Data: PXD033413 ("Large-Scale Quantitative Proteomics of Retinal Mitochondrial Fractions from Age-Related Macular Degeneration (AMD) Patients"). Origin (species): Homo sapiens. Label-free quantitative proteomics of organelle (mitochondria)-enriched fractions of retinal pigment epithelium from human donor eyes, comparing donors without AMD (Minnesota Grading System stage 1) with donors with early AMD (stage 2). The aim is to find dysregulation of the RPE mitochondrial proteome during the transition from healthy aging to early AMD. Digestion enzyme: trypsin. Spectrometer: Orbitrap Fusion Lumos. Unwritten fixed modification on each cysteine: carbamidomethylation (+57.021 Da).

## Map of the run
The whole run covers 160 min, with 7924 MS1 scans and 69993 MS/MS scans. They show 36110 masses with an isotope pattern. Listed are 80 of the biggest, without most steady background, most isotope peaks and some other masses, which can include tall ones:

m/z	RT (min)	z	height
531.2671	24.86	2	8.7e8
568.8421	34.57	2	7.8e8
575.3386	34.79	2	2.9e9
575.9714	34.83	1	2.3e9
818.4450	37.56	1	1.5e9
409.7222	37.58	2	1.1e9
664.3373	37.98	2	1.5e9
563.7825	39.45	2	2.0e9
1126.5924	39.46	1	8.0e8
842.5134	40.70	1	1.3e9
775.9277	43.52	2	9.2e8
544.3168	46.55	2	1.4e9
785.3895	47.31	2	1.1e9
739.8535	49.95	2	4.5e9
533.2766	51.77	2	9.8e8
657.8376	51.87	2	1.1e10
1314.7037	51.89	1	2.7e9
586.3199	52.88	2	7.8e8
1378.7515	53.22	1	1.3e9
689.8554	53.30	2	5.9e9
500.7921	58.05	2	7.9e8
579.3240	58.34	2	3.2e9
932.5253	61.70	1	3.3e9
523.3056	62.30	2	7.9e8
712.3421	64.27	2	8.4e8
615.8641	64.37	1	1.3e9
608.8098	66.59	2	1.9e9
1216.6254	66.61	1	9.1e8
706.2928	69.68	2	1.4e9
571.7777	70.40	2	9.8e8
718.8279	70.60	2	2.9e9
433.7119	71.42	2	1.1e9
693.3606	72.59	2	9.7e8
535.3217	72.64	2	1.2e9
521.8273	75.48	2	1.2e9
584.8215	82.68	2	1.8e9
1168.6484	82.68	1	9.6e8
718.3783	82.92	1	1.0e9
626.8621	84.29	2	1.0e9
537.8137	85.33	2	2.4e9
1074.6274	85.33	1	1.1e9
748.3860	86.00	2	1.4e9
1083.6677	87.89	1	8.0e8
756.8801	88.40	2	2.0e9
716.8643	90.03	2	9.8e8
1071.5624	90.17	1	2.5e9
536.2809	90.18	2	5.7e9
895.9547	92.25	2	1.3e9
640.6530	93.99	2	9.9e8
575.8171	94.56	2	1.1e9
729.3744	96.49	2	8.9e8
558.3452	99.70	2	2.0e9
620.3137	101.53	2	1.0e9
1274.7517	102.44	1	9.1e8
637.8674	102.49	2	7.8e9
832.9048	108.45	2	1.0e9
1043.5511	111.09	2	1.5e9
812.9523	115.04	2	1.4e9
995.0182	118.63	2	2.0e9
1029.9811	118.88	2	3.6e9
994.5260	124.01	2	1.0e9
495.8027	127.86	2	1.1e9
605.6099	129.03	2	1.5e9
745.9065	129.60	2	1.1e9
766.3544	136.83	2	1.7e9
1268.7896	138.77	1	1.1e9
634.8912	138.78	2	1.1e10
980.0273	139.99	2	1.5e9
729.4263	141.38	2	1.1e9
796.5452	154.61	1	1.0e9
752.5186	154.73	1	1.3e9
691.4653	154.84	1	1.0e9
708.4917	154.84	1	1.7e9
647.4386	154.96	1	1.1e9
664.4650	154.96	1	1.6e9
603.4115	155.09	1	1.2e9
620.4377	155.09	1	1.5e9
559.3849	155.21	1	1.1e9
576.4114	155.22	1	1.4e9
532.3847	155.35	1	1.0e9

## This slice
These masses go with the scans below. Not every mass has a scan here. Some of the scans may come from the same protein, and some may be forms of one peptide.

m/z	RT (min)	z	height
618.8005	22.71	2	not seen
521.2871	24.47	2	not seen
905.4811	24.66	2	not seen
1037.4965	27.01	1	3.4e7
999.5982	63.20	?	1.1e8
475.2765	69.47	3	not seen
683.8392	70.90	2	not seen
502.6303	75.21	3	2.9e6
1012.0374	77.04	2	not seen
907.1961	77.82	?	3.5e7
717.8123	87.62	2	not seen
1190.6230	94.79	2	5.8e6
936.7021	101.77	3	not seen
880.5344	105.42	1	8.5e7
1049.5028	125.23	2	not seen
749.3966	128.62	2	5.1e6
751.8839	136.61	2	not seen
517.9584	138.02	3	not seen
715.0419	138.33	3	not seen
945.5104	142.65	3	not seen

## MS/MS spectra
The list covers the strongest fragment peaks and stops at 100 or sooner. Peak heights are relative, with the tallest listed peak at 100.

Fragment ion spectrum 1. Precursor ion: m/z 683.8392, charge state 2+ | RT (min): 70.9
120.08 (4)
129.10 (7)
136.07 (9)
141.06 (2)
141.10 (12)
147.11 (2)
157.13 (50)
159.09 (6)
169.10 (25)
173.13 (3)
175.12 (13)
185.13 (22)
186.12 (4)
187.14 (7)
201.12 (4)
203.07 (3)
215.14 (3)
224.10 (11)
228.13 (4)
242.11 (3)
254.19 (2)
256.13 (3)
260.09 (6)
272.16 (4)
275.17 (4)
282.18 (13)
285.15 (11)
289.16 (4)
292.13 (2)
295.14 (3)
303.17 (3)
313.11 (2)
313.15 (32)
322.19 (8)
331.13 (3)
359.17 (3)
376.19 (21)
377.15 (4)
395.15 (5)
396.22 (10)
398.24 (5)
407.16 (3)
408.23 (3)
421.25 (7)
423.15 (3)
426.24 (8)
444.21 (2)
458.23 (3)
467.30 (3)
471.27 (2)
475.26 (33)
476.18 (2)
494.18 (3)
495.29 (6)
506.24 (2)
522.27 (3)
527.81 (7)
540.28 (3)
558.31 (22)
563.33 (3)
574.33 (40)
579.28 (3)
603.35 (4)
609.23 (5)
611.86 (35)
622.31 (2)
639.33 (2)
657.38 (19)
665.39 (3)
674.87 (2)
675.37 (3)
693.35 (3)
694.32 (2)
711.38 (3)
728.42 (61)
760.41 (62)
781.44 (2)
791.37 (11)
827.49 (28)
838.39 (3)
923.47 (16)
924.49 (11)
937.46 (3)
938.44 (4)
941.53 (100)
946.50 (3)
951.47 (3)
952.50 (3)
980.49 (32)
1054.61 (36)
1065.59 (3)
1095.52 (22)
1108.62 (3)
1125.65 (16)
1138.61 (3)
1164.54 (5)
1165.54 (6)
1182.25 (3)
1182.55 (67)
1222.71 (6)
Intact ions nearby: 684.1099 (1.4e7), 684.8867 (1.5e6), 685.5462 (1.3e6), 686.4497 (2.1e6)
Marked peaks:
* 136.07 = immonium Y
* 157.13 = a2
* 159.09 = immonium W
* 175.12 = y1
* 185.13 = b2
* 260.09 = internal SDG
* 272.16 = b3
* 289.16 = y2
* 359.17 = y3-NH3
* 376.19 = y3
* 423.15 = internal SDGY
* 444.21 = b5
* 458.23 = y4-NH3
* 475.26 = y4
* 506.24 = internal GYWV
* 574.33 = y5
* 760.41 = y6
* 923.47 = y7
* 980.49 = y8
* 1095.52 = y9
* 1164.54 = y10-H2O
* 1165.54 = y10-H2O isotope
* 1182.55 = y10
Hits:
  ALSDGYWVVSNR: 0.99
Protein: Tripeptidyl-peptidase 1 (TPP1, O14773)

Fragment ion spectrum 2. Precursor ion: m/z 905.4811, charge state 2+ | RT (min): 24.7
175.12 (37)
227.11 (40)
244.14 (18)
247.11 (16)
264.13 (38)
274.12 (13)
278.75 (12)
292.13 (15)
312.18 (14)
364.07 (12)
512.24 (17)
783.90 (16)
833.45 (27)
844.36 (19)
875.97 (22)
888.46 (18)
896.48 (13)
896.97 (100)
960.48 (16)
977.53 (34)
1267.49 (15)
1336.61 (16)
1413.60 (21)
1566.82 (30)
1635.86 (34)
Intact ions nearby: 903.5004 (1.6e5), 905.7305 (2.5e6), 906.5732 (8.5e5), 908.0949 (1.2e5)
Marked peaks:
* 175.12 = y1
* 227.11 = b2-NH3
* 244.14 = b2
* 312.18 = y2
* 783.90 = y14++
* 833.45 = b8
* 896.48 = prec-H2O++
* 896.97 = prec-NH3++
* 960.48 = y8-NH3
* 977.53 = y8
* 1566.82 = y14
* 1635.86 = b15
Hits:
  SRPLANGHPILNNNHR: 0.90
Protein: Ceramide synthase 2 (CERS2, Q96G23)

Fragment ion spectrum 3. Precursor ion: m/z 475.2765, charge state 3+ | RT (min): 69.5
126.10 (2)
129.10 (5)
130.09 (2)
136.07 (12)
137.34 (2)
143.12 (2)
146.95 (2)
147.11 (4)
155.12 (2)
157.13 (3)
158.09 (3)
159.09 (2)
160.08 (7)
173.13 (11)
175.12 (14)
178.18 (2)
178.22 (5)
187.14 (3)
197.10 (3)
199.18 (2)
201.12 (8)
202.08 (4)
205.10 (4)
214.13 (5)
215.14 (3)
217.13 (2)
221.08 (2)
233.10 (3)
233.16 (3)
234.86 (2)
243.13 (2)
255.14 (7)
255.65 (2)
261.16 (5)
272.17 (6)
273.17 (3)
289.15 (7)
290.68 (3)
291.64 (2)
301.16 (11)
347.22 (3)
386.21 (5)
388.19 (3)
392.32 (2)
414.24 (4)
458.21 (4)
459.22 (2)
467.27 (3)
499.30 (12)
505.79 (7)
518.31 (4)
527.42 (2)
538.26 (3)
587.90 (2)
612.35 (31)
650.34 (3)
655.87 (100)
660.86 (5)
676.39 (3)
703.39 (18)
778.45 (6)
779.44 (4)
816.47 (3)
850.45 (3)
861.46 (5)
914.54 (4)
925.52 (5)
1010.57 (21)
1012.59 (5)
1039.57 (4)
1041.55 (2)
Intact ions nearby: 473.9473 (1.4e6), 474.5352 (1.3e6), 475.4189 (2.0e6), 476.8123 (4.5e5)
Marked peaks:
* 158.09 = y1-NH3
* 173.13 = a2
* 175.12 = y1
* 201.12 = b2
* 214.13 = internal GR
* 233.16 = internal FL-CO
* 255.14 = y2-NH3
* 261.16 = internal FL
* 272.17 = y2
* 301.16 = internal SGR
* 386.21 = y3
* 414.24 = b4
* 499.30 = y4
* 505.79 = y9++
* 612.35 = y11++
* 655.87 = y12++
* 703.39 = y6
* 778.45 = b8
* 816.47 = y7
* 925.52 = b9
* 1010.57 = y9
Hits:
  LSGRPPLGFLNPR: 0.99
Protein: Tripeptidyl-peptidase 1 (TPP1, O14773)

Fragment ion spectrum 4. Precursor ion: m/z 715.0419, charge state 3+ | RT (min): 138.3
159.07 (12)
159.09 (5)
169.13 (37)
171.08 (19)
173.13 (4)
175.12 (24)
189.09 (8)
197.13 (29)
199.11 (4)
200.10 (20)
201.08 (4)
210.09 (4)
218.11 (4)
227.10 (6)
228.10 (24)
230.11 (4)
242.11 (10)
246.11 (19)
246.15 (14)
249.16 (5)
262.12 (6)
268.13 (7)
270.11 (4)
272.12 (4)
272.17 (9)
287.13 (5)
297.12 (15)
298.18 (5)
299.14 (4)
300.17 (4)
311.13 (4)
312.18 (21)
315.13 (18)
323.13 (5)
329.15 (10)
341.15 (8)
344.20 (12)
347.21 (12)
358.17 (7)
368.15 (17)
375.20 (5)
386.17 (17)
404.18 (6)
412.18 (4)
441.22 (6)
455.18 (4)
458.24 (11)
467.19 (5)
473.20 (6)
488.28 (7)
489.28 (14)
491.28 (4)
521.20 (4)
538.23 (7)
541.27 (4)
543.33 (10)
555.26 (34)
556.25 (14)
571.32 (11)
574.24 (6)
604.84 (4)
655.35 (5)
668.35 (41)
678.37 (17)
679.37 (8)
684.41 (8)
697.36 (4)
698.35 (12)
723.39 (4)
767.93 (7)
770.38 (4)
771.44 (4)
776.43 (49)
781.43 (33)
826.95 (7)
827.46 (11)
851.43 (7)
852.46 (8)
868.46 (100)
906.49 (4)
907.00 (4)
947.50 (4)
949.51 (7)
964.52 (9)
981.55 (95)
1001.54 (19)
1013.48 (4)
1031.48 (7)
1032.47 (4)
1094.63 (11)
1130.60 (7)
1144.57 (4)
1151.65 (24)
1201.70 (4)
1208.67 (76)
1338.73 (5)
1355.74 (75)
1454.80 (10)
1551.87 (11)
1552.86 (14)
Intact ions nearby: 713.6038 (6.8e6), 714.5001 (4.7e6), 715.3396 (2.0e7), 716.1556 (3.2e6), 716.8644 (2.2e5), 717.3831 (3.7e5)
Marked peaks:
* 159.07 = internal GT
* 169.13 = internal PV-CO
* 171.08 = internal TS-H2O
* 175.12 = y1
* 189.09 = internal TS
* 197.13 = internal PV
* 199.11 = internal TP
* 218.11 = a3
* 228.10 = b3-H2O
* 246.11 = b3
* 262.12 = internal FGG
* 298.18 = internal TPV
* 312.18 = y2
* 315.13 = b4-H2O
* 344.20 = internal PVF
* 375.20 = internal FGGI
* 386.17 = b5-H2O
* 404.18 = b5
* 441.22 = y3
* 458.24 = internal PVFGG
* 473.20 = b6-H2O
* 491.28 = y8++
* 538.23 = y4-NH3
* 555.26 = y4
* 571.32 = internal PVFGGI
* 574.24 = b7-H2O
* 604.84 = y11++
* 668.35 = y5
* 678.37 = y12++
* 767.93 = y14-NH3++
* 776.43 = y14++
* 781.43 = y6
* 826.95 = y15++
* 827.46 = y15++ isotope
* 851.43 = y7-NH3
* 868.46 = y7
* 949.51 = y18++
* 964.52 = y8-NH3
* 981.55 = y8
* 1031.48 = b12-H2O
* 1094.63 = y9
* 1144.57 = b13-H2O
* 1151.65 = y10
* 1208.67 = y11
* 1355.74 = y12
* 1454.80 = y13
* 1551.87 = y14
* 1552.86 = y14 isotope
Hits:
  SGTSASTPVFGGILSLINEHR: 0.99
Protein: Tripeptidyl-peptidase 1 (TPP1, O14773)

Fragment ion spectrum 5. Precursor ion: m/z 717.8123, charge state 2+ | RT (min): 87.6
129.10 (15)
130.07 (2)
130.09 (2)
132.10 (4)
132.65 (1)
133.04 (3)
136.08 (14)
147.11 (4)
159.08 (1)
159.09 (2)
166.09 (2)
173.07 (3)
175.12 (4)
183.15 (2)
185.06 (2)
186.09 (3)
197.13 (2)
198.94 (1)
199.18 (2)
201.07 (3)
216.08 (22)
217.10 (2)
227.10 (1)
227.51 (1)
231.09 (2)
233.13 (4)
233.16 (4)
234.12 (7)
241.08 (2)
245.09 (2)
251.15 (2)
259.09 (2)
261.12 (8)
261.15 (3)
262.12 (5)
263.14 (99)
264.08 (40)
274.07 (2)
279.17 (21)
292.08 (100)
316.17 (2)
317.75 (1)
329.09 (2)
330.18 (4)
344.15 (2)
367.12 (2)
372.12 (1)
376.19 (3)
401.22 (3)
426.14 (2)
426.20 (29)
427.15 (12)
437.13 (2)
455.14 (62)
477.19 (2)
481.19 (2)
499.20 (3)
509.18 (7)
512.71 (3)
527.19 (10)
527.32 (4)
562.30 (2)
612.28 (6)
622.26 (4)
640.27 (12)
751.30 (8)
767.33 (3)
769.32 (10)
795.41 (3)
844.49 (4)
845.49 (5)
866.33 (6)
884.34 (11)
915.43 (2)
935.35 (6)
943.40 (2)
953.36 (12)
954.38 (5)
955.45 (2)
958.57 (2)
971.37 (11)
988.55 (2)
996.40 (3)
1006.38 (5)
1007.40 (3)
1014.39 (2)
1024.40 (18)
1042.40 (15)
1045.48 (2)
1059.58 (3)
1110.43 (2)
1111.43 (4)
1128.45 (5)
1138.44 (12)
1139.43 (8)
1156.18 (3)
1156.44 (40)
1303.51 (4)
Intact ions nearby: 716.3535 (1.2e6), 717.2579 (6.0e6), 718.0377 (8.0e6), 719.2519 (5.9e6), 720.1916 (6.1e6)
Marked peaks:
* 132.10 = y1
* 231.09 = a2
* 241.08 = b2-H2O
* 259.09 = b2
* 279.17 = y2
* 372.12 = b3-H2O
* 376.19 = y3-NH3
* 477.19 = b8-H2O++
* 499.20 = a4
* 509.18 = b4-H2O
* 512.71 = b9-H2O++
* 527.19 = b4
* 612.28 = a5
* 622.26 = b5-H2O
* 640.27 = b5
* 751.30 = b6-H2O
* 769.32 = b6
* 866.33 = b7-H2O
* 884.34 = b7
* 953.36 = b8-H2O
* 971.37 = b8
* 1024.40 = b9-H2O
* 1042.40 = b9
* 1045.48 = y9
* 1128.45 = a10
* 1138.44 = b10-H2O
* 1139.43 = b10-NH3
* 1156.44 = b10
* 1303.51 = b11
Hits:
  EEMHLEDSANFI: 0.99
Protein: Sarcoplasmic/endoplasmic reticulum calcium ATPase 2 (ATP2A2, P16615)

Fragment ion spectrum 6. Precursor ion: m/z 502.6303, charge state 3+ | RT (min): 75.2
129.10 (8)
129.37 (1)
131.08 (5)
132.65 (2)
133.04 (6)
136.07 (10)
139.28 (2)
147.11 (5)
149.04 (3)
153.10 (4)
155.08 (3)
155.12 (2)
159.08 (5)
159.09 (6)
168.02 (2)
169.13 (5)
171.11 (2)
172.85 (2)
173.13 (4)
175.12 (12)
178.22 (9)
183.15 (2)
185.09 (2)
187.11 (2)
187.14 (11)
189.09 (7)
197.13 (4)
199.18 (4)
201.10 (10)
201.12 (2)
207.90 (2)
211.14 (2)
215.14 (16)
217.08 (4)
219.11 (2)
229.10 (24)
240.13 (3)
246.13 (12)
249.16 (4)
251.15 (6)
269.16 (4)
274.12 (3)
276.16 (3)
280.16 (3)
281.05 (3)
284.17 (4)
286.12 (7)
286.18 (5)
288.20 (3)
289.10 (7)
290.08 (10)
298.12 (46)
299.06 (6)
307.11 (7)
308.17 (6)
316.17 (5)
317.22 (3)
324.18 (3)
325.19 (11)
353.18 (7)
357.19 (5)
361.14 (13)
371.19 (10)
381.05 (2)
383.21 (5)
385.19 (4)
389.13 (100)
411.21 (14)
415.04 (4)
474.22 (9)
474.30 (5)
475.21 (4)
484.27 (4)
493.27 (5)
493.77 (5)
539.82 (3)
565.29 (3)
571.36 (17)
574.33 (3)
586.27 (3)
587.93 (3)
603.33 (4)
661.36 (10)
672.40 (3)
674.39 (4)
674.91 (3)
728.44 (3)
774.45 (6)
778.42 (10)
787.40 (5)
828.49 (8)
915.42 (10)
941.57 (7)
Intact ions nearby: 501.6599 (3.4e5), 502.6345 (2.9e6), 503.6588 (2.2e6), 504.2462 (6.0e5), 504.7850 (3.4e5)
Marked peaks:
* 131.08 = a2
* 159.08 = b2
* 175.12 = y1
* 240.13 = b3-H2O
* 286.18 = y5++
* 288.20 = y2
* 474.30 = y4
* 539.82 = y10++
* 571.36 = y5
* 672.40 = y6
* 828.49 = y8
* 941.57 = y9
Hits:
  GTVGLHLGVTPSVIR: 0.90
Protein: Tripeptidyl-peptidase 1 (TPP1, O14773)

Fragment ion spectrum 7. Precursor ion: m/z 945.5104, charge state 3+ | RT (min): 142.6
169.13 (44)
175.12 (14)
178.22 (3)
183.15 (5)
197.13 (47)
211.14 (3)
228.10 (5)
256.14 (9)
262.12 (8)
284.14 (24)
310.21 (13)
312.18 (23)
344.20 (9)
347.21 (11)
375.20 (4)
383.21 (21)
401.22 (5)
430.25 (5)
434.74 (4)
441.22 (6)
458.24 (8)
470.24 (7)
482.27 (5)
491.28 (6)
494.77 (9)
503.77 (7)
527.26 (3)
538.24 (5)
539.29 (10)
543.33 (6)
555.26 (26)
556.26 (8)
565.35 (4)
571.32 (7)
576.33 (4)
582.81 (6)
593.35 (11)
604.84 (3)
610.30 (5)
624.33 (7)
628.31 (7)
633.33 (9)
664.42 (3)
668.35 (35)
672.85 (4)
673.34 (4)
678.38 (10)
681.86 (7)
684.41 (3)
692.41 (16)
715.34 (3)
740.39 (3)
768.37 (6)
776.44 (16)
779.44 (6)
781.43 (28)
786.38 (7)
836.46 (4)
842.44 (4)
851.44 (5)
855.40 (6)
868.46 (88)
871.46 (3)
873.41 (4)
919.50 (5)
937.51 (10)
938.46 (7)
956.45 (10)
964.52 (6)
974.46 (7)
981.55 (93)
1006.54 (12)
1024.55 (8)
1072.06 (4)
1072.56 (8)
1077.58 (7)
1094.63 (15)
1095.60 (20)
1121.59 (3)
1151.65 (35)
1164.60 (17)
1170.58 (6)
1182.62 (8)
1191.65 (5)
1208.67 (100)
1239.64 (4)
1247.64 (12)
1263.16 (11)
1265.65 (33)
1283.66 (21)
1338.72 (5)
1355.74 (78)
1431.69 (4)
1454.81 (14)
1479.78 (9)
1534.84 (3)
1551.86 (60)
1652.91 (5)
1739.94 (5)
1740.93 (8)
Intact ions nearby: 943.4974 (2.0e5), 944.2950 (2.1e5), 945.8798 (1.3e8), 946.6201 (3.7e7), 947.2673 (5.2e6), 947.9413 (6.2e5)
Against scan 4, this peptide measures about 691.41 Da heavier. The peaks in common include that scan's y10, y11, y11++, y12, y12++, y13, y14 and y14++. Moved by the same mass: scan 4's b3 to 937.51 (b9 here).
Marked peaks:
* 169.13 = a2
* 175.12 = y1
* 183.15 = internal PI-CO
* 197.13 = b2
* 211.14 = internal PI
* 256.14 = internal PW-CO
* 262.12 = internal FGG
* 284.14 = internal PW
* 310.21 = b3
* 312.18 = y2
* 344.20 = internal PVF
* 375.20 = internal FGGI
* 383.21 = internal PWV
* 401.22 = internal PVFG
* 434.74 = y7++
* 441.22 = y3
* 458.24 = internal PVFGG
* 470.24 = internal PWVS
* 482.27 = y8-H2O++
* 491.28 = y8++
* 527.26 = internal PWVSG
* 538.24 = y4-NH3
* 555.26 = y4
* 565.35 = a5
* 571.32 = internal PVFGGI
* 576.33 = y10++
* 593.35 = b5
* 604.84 = y11++
* 628.31 = internal PWVSGT
* 664.42 = a6
* 668.35 = y5
* 678.38 = y12++
* 692.41 = b6
* 776.44 = y14++
* 779.44 = b7
* 781.43 = y6
* 836.46 = b8
* 842.44 = y24+++
* 851.44 = y7-NH3
* 868.46 = y7
* 919.50 = b9-H2O
* 937.51 = b9
* 964.52 = y8-NH3
* 981.55 = y8
* 1006.54 = b10-H2O
* 1024.55 = b10
* 1072.06 = y21++
* 1072.56 = y21++ isotope
* 1077.58 = b11-H2O
* 1094.63 = y9
* 1121.59 = y22++
* 1151.65 = y10
* 1164.60 = b12-H2O
* 1182.62 = b12
* 1191.65 = y11-NH3
* 1208.67 = y11
* 1263.16 = y24++
* 1265.65 = b13-H2O
* 1283.66 = b13
* 1338.72 = y12-NH3
* 1355.74 = y12
* 1454.81 = y13
* 1479.78 = b15
* 1534.84 = y14-NH3
* 1551.86 = y14
* 1652.91 = y15
* 1739.94 = y16
* 1740.93 = y16 isotope
Hits:
  VPIPWVSGTSASTPVFGGILSLINEHR: 0.55
  PVIPWVSGTSASTPVFGGILSLINEHR: 0.40
Protein: Tripeptidyl-peptidase 1 (TPP1, O14773), if the peptide is right

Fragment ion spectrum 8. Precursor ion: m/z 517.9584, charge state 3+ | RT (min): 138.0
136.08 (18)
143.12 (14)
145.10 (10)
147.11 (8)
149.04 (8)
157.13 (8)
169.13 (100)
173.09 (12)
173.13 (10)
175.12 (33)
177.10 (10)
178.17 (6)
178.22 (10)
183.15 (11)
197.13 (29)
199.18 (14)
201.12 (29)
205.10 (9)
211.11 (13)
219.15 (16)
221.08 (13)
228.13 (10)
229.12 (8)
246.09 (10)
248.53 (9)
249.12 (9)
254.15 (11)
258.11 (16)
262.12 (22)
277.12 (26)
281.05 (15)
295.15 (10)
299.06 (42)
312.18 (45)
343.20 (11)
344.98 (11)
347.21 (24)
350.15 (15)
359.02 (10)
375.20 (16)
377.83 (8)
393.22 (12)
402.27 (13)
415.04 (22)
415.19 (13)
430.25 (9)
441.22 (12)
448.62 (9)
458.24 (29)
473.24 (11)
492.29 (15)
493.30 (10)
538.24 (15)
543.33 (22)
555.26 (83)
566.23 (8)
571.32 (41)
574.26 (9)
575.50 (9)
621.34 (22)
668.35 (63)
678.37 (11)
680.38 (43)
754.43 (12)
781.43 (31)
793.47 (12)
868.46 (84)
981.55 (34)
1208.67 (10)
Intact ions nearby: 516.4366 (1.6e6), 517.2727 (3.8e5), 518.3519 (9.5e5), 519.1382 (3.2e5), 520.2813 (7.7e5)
Compared with scan 4, this peptide measures about 591.25 Da lighter. Shared peaks include scan 4's y3, y4, y5, y6, y7, y8, y11 and y12++.
Marked peaks:
* 169.13 = a2
* 173.13 = internal LS-CO
* 175.12 = y1
* 177.10 = internal FG-CO
* 197.13 = b2
* 201.12 = internal LS
* 205.10 = internal FG
* 228.13 = internal IN
* 262.12 = internal FGG
* 295.15 = y2-NH3
* 312.18 = y2
* 375.20 = internal FGGI
* 430.25 = a5
* 441.22 = y3
* 458.24 = b5
* 538.24 = y4-NH3
* 543.33 = a6
* 555.26 = y4
* 571.32 = b6
* 668.35 = y5
* 678.37 = y12++
* 680.38 = b13-H2O++
* 781.43 = y6
* 868.46 = y7
* 981.55 = y8
* 1208.67 = y11
Hits:
  PVFGGILSLINEHR: 0.99
Protein: Tripeptidyl-peptidase 1 (TPP1, O14773)

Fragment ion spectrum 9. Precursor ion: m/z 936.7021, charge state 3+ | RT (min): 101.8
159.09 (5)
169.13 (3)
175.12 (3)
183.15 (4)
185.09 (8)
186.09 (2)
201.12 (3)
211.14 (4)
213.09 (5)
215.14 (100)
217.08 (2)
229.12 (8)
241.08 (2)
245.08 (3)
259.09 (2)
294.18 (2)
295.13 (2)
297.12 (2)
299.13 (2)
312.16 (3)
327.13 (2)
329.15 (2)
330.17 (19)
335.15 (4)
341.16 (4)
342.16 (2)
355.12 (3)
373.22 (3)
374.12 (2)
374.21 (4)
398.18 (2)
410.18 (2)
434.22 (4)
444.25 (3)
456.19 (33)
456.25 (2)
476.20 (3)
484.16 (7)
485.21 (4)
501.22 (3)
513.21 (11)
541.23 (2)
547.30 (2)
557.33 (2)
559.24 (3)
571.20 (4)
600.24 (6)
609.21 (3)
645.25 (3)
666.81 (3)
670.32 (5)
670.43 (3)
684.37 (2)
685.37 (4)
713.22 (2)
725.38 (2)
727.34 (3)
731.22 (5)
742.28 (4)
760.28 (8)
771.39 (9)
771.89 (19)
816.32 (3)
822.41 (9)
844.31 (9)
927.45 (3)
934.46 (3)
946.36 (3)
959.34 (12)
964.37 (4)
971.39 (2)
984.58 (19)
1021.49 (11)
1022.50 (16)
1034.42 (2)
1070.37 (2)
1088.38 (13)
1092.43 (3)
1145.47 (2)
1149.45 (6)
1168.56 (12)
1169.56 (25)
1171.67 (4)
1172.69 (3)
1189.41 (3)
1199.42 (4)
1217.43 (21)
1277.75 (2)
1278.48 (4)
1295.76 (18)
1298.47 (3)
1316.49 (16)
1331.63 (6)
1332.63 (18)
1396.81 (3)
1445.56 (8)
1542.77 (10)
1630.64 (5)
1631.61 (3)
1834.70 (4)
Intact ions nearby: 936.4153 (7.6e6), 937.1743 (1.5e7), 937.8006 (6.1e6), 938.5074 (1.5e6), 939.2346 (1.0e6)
Marked peaks:
* 159.09 = immonium W
* 215.14 = y2
* 299.13 = internal SGPG
* 312.16 = y3-H2O
* 330.17 = y3
* 341.16 = internal PGW
* 355.12 = b3
* 374.12 = internal DEE
* 456.19 = internal PGWD
* 484.16 = b4
* 571.20 = b5
* 609.21 = b10++
* 670.32 = y6
* 713.22 = b6-H2O
* 727.34 = y7
* 731.22 = b6
* 816.32 = a7
* 844.31 = b7
* 959.34 = b8
* 1070.37 = b9-H2O
* 1088.38 = b9
* 1199.42 = b10-H2O
* 1217.43 = b10
* 1298.47 = b11-H2O
* 1316.49 = b11
* 1445.56 = b12
* 1630.64 = b14
* 1834.70 = b16
Hits:
  GCHESCLDEEVEGQGFCSGPGWDPV: 0.99
Protein: Tripeptidyl-peptidase 1 (TPP1, O14773)

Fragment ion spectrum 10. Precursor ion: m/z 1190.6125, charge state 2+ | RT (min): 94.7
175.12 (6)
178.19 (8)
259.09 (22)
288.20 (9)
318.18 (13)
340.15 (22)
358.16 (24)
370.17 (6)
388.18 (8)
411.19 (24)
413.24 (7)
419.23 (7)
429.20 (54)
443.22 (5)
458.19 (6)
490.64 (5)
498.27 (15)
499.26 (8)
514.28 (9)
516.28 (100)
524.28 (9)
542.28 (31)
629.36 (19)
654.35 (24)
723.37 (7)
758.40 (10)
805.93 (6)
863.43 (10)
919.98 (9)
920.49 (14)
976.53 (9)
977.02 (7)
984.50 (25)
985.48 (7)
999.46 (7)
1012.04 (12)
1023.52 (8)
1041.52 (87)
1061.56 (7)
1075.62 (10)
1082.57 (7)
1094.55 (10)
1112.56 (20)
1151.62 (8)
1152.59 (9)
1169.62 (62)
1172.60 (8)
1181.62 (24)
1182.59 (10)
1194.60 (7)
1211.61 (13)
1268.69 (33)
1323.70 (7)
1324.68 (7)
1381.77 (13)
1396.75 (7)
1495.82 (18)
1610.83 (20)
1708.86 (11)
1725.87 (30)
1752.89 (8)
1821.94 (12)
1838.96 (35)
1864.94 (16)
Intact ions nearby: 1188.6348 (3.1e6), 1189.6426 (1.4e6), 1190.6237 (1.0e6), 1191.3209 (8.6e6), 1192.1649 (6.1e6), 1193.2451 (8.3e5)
Marked peaks:
* 259.09 = b2
* 318.18 = y3
* 340.15 = b3-H2O
* 358.16 = b3
* 370.17 = internal PTGN
* 411.19 = b4-H2O
* 413.24 = internal EVAI
* 419.23 = y4
* 429.20 = b4
* 458.19 = internal LDDN
* 498.27 = y5-H2O
* 499.26 = y5-NH3
* 514.28 = a5
* 516.28 = y5
* 524.28 = b5-H2O
* 542.28 = b5
* 629.36 = y6
* 758.40 = y7
* 805.93 = y15++
* 863.43 = y16++
* 919.98 = y17++
* 920.49 = y17++ isotope
* 976.53 = y18++
* 984.50 = y9
* 999.46 = b9
* 1012.04 = y19++
* 1023.52 = y10-H2O
* 1041.52 = y10
* 1061.56 = y20++
* 1094.55 = b10-H2O
* 1112.56 = b10
* 1151.62 = y11-H2O
* 1152.59 = y11-NH3
* 1169.62 = y11
* 1181.62 = prec-H2O++
* 1194.60 = b11-NH3
* 1211.61 = b11
* 1268.69 = y12
* 1381.77 = y13
* 1396.75 = b13
* 1495.82 = y14
* 1610.83 = y15
* 1708.86 = y16-NH3
* 1725.87 = y16
* 1821.94 = y17-NH3
* 1838.96 = y17
* 1864.94 = b17
Hits:
  EEVAILDDNLVKGPEELPTGNK: 0.99
Protein: Sodium/iodide cotransporter (SLC5A5, Q92911)

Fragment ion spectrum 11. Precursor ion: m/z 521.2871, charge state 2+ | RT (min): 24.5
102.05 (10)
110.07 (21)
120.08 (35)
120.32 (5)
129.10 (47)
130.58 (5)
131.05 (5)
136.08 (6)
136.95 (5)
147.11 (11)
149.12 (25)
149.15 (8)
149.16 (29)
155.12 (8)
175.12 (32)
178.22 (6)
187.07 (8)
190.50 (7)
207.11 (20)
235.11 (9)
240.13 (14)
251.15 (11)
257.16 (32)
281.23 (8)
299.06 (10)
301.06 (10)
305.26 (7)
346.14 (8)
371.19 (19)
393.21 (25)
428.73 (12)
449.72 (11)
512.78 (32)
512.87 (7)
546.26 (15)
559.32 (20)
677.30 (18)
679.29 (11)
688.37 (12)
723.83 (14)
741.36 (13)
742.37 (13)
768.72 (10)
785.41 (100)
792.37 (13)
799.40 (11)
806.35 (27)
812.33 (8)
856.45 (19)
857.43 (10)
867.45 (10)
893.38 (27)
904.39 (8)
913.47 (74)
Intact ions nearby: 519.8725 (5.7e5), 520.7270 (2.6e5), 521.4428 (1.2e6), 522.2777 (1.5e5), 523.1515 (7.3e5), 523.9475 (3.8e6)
Marked peaks:
* 102.05 = immonium E
* 175.12 = y1
* 187.07 = internal EG
* 240.13 = b3-NH3
* 257.16 = b3
* 393.21 = y7++
* 428.73 = y8++
* 512.78 = prec-NH3++
* 559.32 = y5
* 688.37 = y6
* 785.41 = y7
* 856.45 = y8
* 867.45 = b9
* 913.47 = y9
Hits:
  KGAPEGVIDR: 0.99
Protein: Sarcoplasmic/endoplasmic reticulum calcium ATPase 2 (ATP2A2, P16615) (or a close relative)

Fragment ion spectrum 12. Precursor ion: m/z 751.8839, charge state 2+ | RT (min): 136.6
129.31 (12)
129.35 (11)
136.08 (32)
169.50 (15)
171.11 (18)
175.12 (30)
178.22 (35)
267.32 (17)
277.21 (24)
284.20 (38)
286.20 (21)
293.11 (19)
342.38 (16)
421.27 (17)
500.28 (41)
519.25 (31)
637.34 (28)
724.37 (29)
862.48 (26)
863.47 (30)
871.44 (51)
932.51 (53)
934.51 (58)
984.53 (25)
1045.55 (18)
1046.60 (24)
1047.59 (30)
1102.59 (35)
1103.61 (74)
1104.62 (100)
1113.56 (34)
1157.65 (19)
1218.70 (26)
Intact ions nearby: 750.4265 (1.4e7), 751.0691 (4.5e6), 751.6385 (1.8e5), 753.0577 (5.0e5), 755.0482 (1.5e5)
Marked peaks:
* 136.08 = immonium Y
* 175.12 = y1
* 500.28 = y4
* 519.25 = b4
* 637.34 = y5
* 724.37 = y6
* 871.44 = y7
* 984.53 = y8
* 1113.56 = y9
Hits:
  (+42.01)-ALYELFSHPVER: 0.99
Protein: Transmembrane protein 231 (TMEM231, Q9H6L2)

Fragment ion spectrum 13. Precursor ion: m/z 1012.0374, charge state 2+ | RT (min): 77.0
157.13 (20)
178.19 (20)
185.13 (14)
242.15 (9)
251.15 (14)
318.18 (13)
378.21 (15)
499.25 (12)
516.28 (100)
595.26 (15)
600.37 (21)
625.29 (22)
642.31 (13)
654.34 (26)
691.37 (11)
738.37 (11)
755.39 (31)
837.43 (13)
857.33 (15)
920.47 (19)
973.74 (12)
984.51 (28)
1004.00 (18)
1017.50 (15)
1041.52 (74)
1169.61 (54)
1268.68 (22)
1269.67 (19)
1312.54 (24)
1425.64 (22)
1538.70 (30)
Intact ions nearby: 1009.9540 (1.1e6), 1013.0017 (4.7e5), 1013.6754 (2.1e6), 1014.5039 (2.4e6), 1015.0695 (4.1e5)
Compared with scan 10, the neutral mass is about 357.15 Da lighter. Shared peaks include scan 10's y3, y5, y9, y10, y11 and y12. Moved by the same mass: that scan's b5 to 185.13 (b2 here), b9 to 642.31 (b6 here), b10 to 755.39 (b7 here).
Marked peaks:
* 157.13 = a2
* 185.13 = b2
* 318.18 = y3
* 499.25 = y5-NH3
* 516.28 = y5
* 625.29 = b6-NH3
* 642.31 = b6
* 691.37 = y13++
* 738.37 = b7-NH3
* 755.39 = b7
* 837.43 = b8-NH3
* 984.51 = y9
* 1041.52 = y10
* 1169.61 = y11
* 1268.68 = y12
Hits:
  AILDDNLVKGPEELPTGNK: 0.90
Protein: Sodium/iodide cotransporter (SLC5A5, Q92911)

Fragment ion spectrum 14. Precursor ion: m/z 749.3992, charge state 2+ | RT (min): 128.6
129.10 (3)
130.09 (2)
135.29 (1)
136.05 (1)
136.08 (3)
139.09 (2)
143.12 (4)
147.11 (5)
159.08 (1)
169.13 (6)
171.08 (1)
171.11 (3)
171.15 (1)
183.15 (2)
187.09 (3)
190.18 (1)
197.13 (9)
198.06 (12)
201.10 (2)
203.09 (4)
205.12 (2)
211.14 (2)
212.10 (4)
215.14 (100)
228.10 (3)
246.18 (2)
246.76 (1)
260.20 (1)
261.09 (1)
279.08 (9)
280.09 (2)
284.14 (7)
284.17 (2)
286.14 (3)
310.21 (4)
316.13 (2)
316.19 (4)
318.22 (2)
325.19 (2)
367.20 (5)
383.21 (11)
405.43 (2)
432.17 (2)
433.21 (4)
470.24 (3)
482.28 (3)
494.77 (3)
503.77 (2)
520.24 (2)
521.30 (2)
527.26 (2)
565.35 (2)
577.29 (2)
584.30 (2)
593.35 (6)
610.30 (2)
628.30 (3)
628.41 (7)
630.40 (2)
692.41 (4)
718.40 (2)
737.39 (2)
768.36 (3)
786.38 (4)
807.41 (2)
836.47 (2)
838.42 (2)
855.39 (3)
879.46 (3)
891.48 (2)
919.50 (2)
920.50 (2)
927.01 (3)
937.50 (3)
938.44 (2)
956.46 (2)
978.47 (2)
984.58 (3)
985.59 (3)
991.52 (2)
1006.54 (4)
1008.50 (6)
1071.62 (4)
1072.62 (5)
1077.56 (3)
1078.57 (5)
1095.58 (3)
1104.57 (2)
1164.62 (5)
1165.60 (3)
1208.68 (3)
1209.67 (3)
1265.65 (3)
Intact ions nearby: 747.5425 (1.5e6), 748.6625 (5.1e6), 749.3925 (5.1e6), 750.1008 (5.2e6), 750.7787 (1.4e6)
Marked peaks:
* 159.08 = internal GT
* 169.13 = a2
* 183.15 = internal PI-CO
* 197.13 = b2
* 211.14 = internal PI
* 215.14 = y2
* 284.14 = internal PW
* 286.14 = internal STP
* 310.21 = b3
* 316.19 = y3
* 383.21 = internal PWV
* 470.24 = internal PWVS
* 527.26 = internal PWVSG
* 565.35 = a5
* 593.35 = b5
* 692.41 = b6
* 836.47 = b8
* 919.50 = b9-H2O
* 920.50 = b9-H2O isotope
* 1006.54 = b10-H2O
* 1095.58 = b11
* 1265.65 = b13-H2O
Hits:
  VPIPWVSGTSASTPV: 0.99
Protein: Tripeptidyl-peptidase 1 (TPP1, O14773)

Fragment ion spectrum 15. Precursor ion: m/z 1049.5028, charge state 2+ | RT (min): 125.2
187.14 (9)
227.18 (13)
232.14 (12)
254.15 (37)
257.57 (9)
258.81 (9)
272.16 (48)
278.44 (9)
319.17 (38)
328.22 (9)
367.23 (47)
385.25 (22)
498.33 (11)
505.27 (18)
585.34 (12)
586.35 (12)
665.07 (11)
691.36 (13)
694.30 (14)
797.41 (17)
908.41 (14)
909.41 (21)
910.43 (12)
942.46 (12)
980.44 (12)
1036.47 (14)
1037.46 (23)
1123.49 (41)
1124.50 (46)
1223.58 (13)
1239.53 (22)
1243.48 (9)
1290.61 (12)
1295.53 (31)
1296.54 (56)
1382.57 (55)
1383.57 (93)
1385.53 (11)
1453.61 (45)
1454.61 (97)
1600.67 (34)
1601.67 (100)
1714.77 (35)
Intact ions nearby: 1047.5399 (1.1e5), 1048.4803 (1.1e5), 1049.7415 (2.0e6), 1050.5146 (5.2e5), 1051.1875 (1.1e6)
Marked peaks:
* 227.18 = internal LL
* 232.14 = y2
* 254.15 = b3-H2O
* 272.16 = b3
* 319.17 = y3
* 367.23 = b4-H2O
* 385.25 = b4
* 498.33 = b5
* 505.27 = y5
* 691.36 = y6
* 908.41 = y8
* 1036.47 = y10
* 1123.49 = y11
* 1124.50 = y11 isotope
* 1295.53 = y13
* 1382.57 = y14
* 1383.57 = y14 isotope
* 1453.61 = y15
* 1600.67 = y16
Hits:
  GLTLLFASGDSGAGCWSVSGR: 0.99
Protein: Tripeptidyl-peptidase 1 (TPP1, O14773)

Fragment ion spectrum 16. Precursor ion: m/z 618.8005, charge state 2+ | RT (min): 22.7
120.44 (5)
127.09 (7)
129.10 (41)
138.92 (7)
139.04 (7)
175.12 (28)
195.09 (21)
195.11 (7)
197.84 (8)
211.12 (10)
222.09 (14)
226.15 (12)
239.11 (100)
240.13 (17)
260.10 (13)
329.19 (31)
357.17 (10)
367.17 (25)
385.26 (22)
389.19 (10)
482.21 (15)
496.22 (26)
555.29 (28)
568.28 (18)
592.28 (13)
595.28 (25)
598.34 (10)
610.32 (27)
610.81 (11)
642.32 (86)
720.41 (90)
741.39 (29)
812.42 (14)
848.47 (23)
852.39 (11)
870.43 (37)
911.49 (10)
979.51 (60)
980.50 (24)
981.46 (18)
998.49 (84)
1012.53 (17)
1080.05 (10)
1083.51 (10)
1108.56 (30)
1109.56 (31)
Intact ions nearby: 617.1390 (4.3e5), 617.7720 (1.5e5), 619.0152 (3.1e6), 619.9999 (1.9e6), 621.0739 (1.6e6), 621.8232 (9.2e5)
Marked peaks:
* 175.12 = y1
* 211.12 = a2
* 239.11 = b2
* 329.19 = y3
* 357.17 = internal QEV
* 367.17 = b3
* 496.22 = b4
* 568.28 = y10++
* 595.28 = b5
* 642.32 = y6
* 741.39 = y7
* 870.43 = y8
* 981.46 = y9-NH3
* 998.49 = y9
Hits:
  THQEVPSEPGR: 0.99
Protein: Integrin beta-4 (ITGB4, P16144)

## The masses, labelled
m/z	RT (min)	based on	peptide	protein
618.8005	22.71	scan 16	THQEVPSEPGR	ITGB4
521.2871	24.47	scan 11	KGAPEGVIDR	ATP2A2 (or a close relative)
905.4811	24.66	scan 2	SRPLANGHPILNNNHR	CERS2
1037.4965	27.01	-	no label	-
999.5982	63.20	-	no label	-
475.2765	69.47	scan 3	LSGRPPLGFLNPR	TPP1
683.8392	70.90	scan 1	ALSDGYWVVSNR	TPP1
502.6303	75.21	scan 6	GTVGLHLGVTPSVIR	TPP1
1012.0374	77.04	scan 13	AILDDNLVKGPEELPTGNK	SLC5A5
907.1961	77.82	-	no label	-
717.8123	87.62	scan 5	EEMHLEDSANFI	ATP2A2
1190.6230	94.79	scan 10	EEVAILDDNLVKGPEELPTGNK	SLC5A5
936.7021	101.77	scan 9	GCHESCLDEEVEGQGFCSGPGWDPV	TPP1
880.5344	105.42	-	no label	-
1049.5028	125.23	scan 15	GLTLLFASGDSGAGCWSVSGR	TPP1
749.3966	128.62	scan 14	VPIPWVSGTSASTPV	TPP1
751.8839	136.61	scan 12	(+42.01)-ALYELFSHPVER	TMEM231
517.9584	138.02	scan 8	PVFGGILSLINEHR	TPP1
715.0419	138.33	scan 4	SGTSASTPVFGGILSLINEHR	TPP1
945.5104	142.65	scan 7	VPIPWVSGTSASTPVFGGILSLINEHR (uncertain)	TPP1, if the peptide is right

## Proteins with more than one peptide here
- Scans 1, 3, 4, 6, 8, 9, 14 and 15: 8 peptides of Tripeptidyl-peptidase 1 (TPP1, O14773). These scans cover residues 192-206, 351-371, 454-492, 494-506 and 521-545 of its 563 residues. Scan 7 may belong here too.
- Scans 5 and 11: 2 peptides of Sarcoplasmic/endoplasmic reticulum calcium ATPase 2 (ATP2A2, P16615). These scans cover residues 514-523 and 573-584 of its 1042 residues. 1 of the peptides could also come from a close relative.
- Scans 10 and 13: 2 peptides of Sodium/iodide cotransporter (SLC5A5, Q92911). These scans cover residues 578-599 of its 643 residues.